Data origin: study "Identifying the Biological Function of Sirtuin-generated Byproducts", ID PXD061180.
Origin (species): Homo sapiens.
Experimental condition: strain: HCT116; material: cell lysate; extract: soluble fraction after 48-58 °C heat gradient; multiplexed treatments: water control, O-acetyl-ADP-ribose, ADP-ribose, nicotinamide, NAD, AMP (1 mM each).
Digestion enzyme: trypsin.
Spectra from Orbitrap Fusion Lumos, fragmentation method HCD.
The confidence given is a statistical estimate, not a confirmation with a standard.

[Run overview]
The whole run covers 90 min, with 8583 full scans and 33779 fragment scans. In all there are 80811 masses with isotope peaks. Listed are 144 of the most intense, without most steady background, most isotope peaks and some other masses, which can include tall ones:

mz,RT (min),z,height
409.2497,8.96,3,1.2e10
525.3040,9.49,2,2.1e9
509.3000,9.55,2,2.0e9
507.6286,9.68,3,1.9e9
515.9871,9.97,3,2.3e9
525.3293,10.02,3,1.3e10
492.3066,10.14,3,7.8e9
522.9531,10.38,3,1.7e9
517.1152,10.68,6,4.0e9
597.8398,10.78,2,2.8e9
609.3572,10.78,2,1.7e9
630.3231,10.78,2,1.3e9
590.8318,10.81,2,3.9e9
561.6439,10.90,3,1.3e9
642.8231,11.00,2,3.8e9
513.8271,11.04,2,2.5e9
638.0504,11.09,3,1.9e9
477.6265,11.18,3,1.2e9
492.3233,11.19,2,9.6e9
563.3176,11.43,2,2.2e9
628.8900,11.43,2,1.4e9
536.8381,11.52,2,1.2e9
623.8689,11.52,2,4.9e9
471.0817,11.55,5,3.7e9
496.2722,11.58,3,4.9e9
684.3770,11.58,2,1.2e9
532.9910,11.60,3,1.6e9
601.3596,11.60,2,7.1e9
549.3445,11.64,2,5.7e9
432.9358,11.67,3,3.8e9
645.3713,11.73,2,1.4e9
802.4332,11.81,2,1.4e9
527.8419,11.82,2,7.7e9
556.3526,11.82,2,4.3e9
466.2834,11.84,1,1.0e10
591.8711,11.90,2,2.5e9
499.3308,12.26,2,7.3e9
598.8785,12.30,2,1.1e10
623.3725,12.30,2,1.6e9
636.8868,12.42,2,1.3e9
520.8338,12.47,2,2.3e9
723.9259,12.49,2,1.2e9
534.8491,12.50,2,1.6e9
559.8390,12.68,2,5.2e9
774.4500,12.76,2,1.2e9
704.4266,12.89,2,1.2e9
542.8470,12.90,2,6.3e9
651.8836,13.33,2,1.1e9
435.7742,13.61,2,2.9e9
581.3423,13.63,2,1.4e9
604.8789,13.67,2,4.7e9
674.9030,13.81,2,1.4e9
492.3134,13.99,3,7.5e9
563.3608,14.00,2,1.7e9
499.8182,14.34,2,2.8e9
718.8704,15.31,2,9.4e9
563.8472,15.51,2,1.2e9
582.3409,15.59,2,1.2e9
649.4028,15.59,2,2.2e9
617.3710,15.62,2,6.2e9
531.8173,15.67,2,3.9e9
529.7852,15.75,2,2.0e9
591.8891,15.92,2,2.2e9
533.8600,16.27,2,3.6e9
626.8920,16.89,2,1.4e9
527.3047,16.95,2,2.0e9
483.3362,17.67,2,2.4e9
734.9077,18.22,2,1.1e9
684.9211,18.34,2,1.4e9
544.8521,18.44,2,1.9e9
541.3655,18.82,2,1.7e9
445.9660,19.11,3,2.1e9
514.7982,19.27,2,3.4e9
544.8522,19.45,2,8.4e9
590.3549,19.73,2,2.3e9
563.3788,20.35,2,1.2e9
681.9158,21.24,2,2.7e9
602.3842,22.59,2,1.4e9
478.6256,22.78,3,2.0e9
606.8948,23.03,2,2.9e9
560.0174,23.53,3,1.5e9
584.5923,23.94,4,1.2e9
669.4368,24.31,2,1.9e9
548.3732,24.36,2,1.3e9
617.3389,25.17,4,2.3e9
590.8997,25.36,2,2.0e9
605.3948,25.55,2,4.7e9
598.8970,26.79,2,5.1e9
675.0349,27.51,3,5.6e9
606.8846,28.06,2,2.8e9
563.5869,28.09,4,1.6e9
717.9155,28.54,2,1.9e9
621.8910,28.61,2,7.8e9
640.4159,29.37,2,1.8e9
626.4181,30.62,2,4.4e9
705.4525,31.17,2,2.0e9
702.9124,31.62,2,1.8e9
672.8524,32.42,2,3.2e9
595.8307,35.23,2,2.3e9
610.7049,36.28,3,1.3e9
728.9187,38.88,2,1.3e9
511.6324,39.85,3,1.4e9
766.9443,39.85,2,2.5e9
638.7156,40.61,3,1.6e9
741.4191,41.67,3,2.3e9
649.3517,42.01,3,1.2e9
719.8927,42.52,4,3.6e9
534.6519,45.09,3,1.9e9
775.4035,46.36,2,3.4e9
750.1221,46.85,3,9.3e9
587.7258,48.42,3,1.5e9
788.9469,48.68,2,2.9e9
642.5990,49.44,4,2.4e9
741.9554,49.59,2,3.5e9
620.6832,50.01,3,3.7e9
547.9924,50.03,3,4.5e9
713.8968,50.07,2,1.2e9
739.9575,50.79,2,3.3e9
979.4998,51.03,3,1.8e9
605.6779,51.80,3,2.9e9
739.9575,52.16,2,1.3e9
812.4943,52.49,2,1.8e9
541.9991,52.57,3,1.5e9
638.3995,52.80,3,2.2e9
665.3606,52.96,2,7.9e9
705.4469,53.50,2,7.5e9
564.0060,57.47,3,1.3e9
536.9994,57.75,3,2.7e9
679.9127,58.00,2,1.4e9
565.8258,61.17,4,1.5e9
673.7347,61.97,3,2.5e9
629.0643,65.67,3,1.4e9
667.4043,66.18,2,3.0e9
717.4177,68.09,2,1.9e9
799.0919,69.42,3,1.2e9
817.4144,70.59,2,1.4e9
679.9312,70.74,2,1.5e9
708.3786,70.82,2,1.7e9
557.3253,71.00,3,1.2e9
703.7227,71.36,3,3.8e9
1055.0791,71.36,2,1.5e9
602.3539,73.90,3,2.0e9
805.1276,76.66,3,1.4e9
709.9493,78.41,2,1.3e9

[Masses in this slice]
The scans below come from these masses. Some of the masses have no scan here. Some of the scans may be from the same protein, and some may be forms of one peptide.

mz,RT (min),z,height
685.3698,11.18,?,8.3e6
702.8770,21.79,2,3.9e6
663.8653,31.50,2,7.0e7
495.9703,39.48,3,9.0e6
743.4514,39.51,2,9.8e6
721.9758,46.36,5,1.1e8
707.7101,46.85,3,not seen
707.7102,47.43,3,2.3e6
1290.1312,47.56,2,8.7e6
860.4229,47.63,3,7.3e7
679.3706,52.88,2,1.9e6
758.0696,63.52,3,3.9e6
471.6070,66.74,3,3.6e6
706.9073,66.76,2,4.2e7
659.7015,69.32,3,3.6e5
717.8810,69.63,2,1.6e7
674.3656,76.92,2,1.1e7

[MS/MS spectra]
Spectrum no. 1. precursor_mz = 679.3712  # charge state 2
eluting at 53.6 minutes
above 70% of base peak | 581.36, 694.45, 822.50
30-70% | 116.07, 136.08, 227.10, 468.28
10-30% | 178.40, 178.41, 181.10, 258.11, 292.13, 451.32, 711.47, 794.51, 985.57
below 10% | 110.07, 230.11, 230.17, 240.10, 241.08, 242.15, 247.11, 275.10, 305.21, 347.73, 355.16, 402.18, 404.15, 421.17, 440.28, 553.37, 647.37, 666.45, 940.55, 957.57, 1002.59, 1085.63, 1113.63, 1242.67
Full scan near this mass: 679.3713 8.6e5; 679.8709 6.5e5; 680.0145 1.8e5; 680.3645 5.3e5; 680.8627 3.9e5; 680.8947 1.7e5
Rank 1: (tmtpro)-YLLQYQEP 0.99
Peak identities: 116.07 -> y1; 468.28 -> b1; 581.36 -> b2; 694.45 -> b3; 822.50 -> b4; 985.57 -> b5; 1113.63 -> b6; 1242.67 -> b7; 227.10 -> y2-H2O; 355.16 -> y3-H2O; 440.28 -> a1; 553.37 -> a2; 666.45 -> a3; 794.51 -> a4; 957.57 -> a5; 1085.63 -> a6; 230.11 -> internal-QE-CO; 240.10 -> internal-QE-H2O; 242.15 -> internal-LQ; 258.11 -> internal-QE; 292.13 -> internal-QY; 421.17 -> internal-YQE; 136.08 -> immonium Y; 305.21 -> cleaved tag

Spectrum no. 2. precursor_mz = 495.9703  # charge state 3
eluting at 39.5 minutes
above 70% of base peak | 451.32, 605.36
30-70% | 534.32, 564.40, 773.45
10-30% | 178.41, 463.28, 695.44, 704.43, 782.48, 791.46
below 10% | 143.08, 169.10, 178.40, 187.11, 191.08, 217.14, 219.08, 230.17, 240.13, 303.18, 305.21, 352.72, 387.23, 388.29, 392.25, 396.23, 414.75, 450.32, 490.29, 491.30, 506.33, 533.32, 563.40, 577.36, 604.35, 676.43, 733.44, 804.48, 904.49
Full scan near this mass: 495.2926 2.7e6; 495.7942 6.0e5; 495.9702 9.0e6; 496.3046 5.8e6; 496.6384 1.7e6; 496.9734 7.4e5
Rank 1: (tmtpro)-SAAAVSMLK(tmtpro) 0.99
Peak identities: 451.32 -> y1; 564.40 -> y2; 695.44 -> y3; 782.48 -> y4; 392.25 -> b1; 463.28 -> b2; 534.32 -> b3; 605.36 -> b4; 704.43 -> b5; 791.46 -> b6; 773.45 -> b6-H2O; 904.49 -> b7-H2O; 506.33 -> a3; 577.36 -> a4; 676.43 -> a5; 490.29 -> precursor-NH3+++; 143.08 -> internal-AA; 169.10 -> internal-VS-H2O; 187.11 -> internal-VS; 191.08 -> internal-SM-CO; 219.08 -> internal-SM; 305.21 -> cleaved tag

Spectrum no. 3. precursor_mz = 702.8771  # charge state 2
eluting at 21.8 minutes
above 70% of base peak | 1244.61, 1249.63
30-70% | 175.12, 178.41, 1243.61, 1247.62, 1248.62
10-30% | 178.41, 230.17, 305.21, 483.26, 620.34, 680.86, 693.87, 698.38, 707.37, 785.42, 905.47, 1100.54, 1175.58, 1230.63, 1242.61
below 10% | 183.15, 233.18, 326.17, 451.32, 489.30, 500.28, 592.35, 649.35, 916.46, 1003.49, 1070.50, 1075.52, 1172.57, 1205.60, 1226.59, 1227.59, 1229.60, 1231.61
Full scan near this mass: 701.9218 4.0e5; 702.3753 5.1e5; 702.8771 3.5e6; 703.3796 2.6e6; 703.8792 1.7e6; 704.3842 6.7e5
Rank 1: (tmtpro)-PSMSPTPLDR 0.99
Peak identities: 175.12 -> y1; 500.28 -> y4; 698.38 -> y6; 785.42 -> y7; 916.46 -> y8; 1003.49 -> y9; 489.30 -> b2; 620.34 -> b3; 707.37 -> b4; 905.47 -> b6; 1230.63 -> b9; 483.26 -> y4-NH3; 592.35 -> a3; 693.87 -> precursor-H2O++; 326.17 -> internal-PLD; 305.21 -> cleaved tag

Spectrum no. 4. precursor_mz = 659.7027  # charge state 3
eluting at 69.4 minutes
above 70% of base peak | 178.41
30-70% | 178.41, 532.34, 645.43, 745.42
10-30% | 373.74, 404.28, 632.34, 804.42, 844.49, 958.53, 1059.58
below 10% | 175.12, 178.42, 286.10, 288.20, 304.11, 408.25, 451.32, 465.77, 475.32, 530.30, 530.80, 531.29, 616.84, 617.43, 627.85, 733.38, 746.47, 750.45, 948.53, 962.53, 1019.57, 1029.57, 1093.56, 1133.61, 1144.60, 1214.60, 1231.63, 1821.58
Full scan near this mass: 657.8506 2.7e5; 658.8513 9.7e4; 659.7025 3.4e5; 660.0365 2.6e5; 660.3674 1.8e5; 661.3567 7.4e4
Rank 1: (tmtpro)-VAGITSDANVLTNELR 0.99
Peak identities: 175.12 -> y1; 288.20 -> y2; 531.29 -> y4; 632.34 -> y5; 745.42 -> y6; 844.49 -> y7; 958.53 -> y8; 1029.57 -> y9; 1144.60 -> y10; 1231.63 -> y11; 404.28 -> b1; 475.32 -> b2; 532.34 -> b3; 645.43 -> b4; 746.47 -> b5; 948.53 -> b7; 1019.57 -> b8; 1133.61 -> b9; 1214.60 -> y11-NH3; 617.43 -> a4; 286.10 -> internal-TSD-H2O; 304.11 -> internal-TSD

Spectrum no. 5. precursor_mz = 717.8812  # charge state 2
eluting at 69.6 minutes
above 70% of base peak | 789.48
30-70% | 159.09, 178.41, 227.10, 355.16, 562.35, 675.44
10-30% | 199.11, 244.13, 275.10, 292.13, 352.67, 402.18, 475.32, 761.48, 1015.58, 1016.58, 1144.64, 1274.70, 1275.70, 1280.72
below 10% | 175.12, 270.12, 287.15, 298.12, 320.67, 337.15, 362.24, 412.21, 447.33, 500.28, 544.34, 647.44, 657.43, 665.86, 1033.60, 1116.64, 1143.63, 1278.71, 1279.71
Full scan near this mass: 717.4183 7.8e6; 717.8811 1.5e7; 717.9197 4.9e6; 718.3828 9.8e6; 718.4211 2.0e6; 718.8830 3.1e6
Rank 1: (tmtpro)-GISLNPEQWS 0.99
Peak identities: 292.13 -> y2; 362.24 -> b1; 475.32 -> b2; 562.35 -> b3; 675.44 -> b4; 789.48 -> b5; 1015.58 -> b7; 1143.63 -> b8; 402.18 -> y3-H2O; 544.34 -> b3-H2O; 657.43 -> b4-H2O; 447.33 -> a2; 647.44 -> a4; 761.48 -> a5; 199.11 -> internal-PE-CO; 227.10 -> internal-PE; 337.15 -> internal-PEQ-H2O; 355.16 -> internal-PEQ; 159.09 -> immonium W

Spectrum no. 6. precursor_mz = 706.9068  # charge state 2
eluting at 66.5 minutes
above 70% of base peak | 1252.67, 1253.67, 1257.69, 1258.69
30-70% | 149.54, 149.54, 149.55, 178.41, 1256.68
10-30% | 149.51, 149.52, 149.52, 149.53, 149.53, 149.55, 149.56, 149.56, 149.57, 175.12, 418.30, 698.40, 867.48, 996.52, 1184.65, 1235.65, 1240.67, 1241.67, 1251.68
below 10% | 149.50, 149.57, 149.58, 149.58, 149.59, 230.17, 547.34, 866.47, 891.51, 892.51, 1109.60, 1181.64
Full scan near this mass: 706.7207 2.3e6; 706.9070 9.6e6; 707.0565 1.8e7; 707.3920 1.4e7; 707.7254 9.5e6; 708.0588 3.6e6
Rank 1: (tmtpro)-LETVGSIFSR 0.90
Peak identities: 175.12 -> y1; 866.47 -> y8; 418.30 -> b1; 547.34 -> b2; 891.51 -> b6

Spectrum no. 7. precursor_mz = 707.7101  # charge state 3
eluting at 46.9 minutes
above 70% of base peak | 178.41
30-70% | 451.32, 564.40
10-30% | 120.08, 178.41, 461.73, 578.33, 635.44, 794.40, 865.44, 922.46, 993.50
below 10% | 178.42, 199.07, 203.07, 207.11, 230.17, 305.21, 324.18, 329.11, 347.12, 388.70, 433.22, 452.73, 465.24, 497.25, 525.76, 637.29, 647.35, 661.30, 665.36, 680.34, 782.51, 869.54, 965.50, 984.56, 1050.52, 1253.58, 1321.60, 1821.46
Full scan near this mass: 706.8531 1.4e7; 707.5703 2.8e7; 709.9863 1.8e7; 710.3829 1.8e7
Rank 1: (tmtpro)-C(cam)LSEAGAGSDSFALK(tmtpro) 0.99
Peak identities: 451.32 -> y1; 564.40 -> y2; 635.44 -> y3; 782.51 -> y4; 869.54 -> y5; 984.56 -> y6; 465.24 -> b1; 578.33 -> b2; 665.36 -> b3; 794.40 -> b4; 865.44 -> b5; 922.46 -> b6; 993.50 -> b7; 1050.52 -> b8; 647.35 -> b3-H2O; 1321.60 -> b11-H2O; 965.50 -> a7; 203.07 -> internal-SD; 347.12 -> internal-GSDS; 120.08 -> immonium F; 305.21 -> cleaved tag

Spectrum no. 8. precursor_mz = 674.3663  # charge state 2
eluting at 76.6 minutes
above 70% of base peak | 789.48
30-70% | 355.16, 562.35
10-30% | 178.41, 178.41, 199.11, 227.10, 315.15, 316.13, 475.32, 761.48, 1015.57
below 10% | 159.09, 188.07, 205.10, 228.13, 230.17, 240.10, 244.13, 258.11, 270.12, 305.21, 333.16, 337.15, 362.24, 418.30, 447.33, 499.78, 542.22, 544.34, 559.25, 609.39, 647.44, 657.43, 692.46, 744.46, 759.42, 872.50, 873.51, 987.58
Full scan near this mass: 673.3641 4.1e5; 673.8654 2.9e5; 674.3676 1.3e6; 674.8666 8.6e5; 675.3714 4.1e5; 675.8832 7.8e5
Compared with scan 5, this peptide measures about 87.03 Da lighter. The peaks in common include scan 5's b1, b2, b3, b5 and b7. Moved by the same mass: scan 5's y2 to 205.10 (y1 here).
Rank 1: (tmtpro)-GISLNPEQW 0.99
Peak identities: 205.10 -> y1; 333.16 -> y2; 559.25 -> y4; 362.24 -> b1; 475.32 -> b2; 562.35 -> b3; 789.48 -> b5; 1015.57 -> b7; 315.15 -> y2-H2O; 316.13 -> y2-NH3; 542.22 -> y4-NH3; 544.34 -> b3-H2O; 657.43 -> b4-H2O; 447.33 -> a2; 761.48 -> a5; 987.58 -> a7; 199.11 -> internal-PE-CO; 227.10 -> internal-PE; 228.13 -> internal-LN; 240.10 -> internal-EQ-H2O; 258.11 -> internal-EQ; 337.15 -> internal-PEQ-H2O; 355.16 -> internal-PEQ; 159.09 -> immonium W; 305.21 -> cleaved tag

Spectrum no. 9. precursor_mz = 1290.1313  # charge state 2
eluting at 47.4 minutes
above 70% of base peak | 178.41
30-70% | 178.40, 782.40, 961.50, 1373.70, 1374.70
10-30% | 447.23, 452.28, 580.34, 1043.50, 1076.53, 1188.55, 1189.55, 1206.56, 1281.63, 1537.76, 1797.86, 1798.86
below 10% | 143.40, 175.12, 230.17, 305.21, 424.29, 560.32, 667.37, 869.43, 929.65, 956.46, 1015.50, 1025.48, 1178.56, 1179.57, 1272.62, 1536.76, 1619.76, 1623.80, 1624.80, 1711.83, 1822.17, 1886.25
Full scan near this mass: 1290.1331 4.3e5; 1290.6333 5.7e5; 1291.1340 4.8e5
Rank 1: (tmtpro)-FQSDSSSYPTVDSNSLLGQSR 0.99
Peak identities: 175.12 -> y1; 447.23 -> y4; 560.32 -> y5; 961.50 -> y9; 1076.53 -> y10; 1373.70 -> y13; 1536.76 -> y14; 1623.80 -> y15; 1797.86 -> y17; 452.28 -> b1; 580.34 -> b2; 667.37 -> b3; 782.40 -> b4; 869.43 -> b5; 956.46 -> b6; 1043.50 -> b7; 1206.56 -> b8; 1025.48 -> b7-H2O; 1188.55 -> b8-H2O; 424.29 -> a1; 1015.50 -> a7; 1178.56 -> a8; 1281.63 -> precursor-NH3++; 305.21 -> cleaved tag; 1179.57 -> a8 isotope; 1189.55 -> b8-H2O isotope; 1374.70 -> y13 isotope; 1624.80 -> y15 isotope; 1798.86 -> y17 isotope

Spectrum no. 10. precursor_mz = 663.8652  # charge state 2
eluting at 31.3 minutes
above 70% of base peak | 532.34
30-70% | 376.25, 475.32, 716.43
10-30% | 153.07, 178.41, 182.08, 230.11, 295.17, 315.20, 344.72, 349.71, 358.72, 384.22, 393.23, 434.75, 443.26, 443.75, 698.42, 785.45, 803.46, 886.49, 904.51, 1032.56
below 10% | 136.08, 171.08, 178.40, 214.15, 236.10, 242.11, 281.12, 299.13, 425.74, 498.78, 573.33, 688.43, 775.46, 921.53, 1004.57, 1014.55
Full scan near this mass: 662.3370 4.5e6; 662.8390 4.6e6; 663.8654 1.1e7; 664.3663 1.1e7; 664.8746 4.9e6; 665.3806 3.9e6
Rank 1: (tmtpro)-AVGPSSTQLY 0.99
Peak identities: 182.08 -> y1; 295.17 -> y2; 376.25 -> b1; 475.32 -> b2; 532.34 -> b3; 716.43 -> b5; 803.46 -> b6; 904.51 -> b7; 1032.56 -> b8; 698.42 -> b5-H2O; 785.45 -> b6-H2O; 886.49 -> b7-H2O; 1014.55 -> b8-H2O; 688.43 -> a5; 775.46 -> a6; 1004.57 -> a8; 230.11 -> internal-TQ; 242.11 -> internal-GPS; 136.08 -> immonium Y

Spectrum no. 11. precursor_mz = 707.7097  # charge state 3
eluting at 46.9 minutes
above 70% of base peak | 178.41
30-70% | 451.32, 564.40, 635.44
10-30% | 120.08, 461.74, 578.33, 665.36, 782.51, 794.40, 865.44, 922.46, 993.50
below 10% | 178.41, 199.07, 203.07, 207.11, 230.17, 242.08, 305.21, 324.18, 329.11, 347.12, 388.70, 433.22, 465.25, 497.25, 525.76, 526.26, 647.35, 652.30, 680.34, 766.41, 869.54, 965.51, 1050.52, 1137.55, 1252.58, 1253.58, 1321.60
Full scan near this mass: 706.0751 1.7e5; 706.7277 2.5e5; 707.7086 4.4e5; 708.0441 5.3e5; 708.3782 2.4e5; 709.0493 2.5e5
The same precursor as scan 7 and at about the same time. Shared peaks include scan 7's b6, b7, b8, y1, y2, y3, y4 and y5.
Rank 1: (tmtpro)-C(cam)LSEAGAGSDSFALK(tmtpro) 0.99
Peak identities: 451.32 -> y1; 564.40 -> y2; 635.44 -> y3; 782.51 -> y4; 869.54 -> y5; 465.25 -> b1; 578.33 -> b2; 665.36 -> b3; 794.40 -> b4; 865.44 -> b5; 922.46 -> b6; 993.50 -> b7; 1050.52 -> b8; 1137.55 -> b9; 1252.58 -> b10; 647.35 -> b3-H2O; 1321.60 -> b11-H2O; 766.41 -> a4; 965.51 -> a7; 203.07 -> internal-SD; 347.12 -> internal-GSDS; 120.08 -> immonium F; 305.21 -> cleaved tag; 1253.58 -> b10 isotope

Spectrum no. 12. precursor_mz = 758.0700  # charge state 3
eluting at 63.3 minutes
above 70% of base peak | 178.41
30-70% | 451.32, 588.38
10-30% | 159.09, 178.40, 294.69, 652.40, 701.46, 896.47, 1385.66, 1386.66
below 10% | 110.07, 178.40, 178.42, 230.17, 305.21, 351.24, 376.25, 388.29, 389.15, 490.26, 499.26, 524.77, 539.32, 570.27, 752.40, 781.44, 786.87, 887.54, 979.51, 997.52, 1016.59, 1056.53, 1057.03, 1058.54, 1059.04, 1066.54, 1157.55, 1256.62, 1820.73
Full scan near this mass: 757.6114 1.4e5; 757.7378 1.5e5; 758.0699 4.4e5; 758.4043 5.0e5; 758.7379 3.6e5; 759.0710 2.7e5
Rank 1: (tmtpro)-AYLEDTC(cam)VEWLHK(tmtpro) 0.99
Peak identities: 451.32 -> y1; 588.38 -> y2; 294.69 -> y2++; 701.46 -> y3; 351.24 -> y3++; 887.54 -> y4; 1016.59 -> y5; 376.25 -> b1; 539.32 -> b2; 652.40 -> b3; 781.44 -> b4; 896.47 -> b5; 997.52 -> b6; 1157.55 -> b7; 1256.62 -> b8; 1385.66 -> b9; 979.51 -> b6-H2O; 389.15 -> internal-C(cam)VE; 110.07 -> immonium H; 159.09 -> immonium W; 305.21 -> cleaved tag; 1386.66 -> b9 isotope

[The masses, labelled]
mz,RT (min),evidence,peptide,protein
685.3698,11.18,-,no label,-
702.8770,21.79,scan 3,(tmtpro)-PSMSPTPLDR,SRRM2
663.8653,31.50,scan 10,(tmtpro)-AVGPSSTQLY,CYFIP1
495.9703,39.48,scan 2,(tmtpro)-SAAAVSMLK(tmtpro),PSMA4
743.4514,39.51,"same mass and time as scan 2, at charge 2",(tmtpro)-SAAAVSMLK(tmtpro),PSMA4
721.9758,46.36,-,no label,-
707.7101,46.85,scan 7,(tmtpro)-C(cam)LSEAGAGSDSFALK(tmtpro),ACADSB
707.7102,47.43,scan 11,(tmtpro)-C(cam)LSEAGAGSDSFALK(tmtpro),ACADSB
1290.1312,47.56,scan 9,(tmtpro)-FQSDSSSYPTVDSNSLLGQSR,SRRM2
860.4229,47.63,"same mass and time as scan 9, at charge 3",(tmtpro)-FQSDSSSYPTVDSNSLLGQSR,SRRM2
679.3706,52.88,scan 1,(tmtpro)-YLLQYQEP,PSMA4
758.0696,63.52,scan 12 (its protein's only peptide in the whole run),(tmtpro)-AYLEDTC(cam)VEWLHK(tmtpro),HLA-E (rests on one peptide)
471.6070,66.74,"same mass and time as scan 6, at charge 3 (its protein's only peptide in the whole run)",(tmtpro)-LETVGSIFSR,MRPS23 (rests on one peptide)
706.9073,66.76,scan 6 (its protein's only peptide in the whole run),(tmtpro)-LETVGSIFSR,MRPS23 (rests on one peptide)
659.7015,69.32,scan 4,(tmtpro)-VAGITSDANVLTNELR,PSMA4
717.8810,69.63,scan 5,(tmtpro)-GISLNPEQWS,SUB1
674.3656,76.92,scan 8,(tmtpro)-GISLNPEQW,SUB1

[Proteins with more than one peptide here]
- Scans 1, 2 and 4: 3 peptides of Proteasome subunit alpha type-4 (PSMA4, P25789). These scans cover residues 76-91, 97-104 and 168-176 of its 261 residues.
- Scans 3 and 9: 2 peptides of Serine/arginine repetitive matrix protein 2 (SRRM2, Q9UQ35). These scans cover residues 1138-1158 and 2120-2129 of its 2752 residues.
- Scans 5 and 8: 2 peptides of Activated RNA polymerase II transcriptional coactivator p15 (SUB1, P53999). These scans cover residues 102-111 of its 127 residues.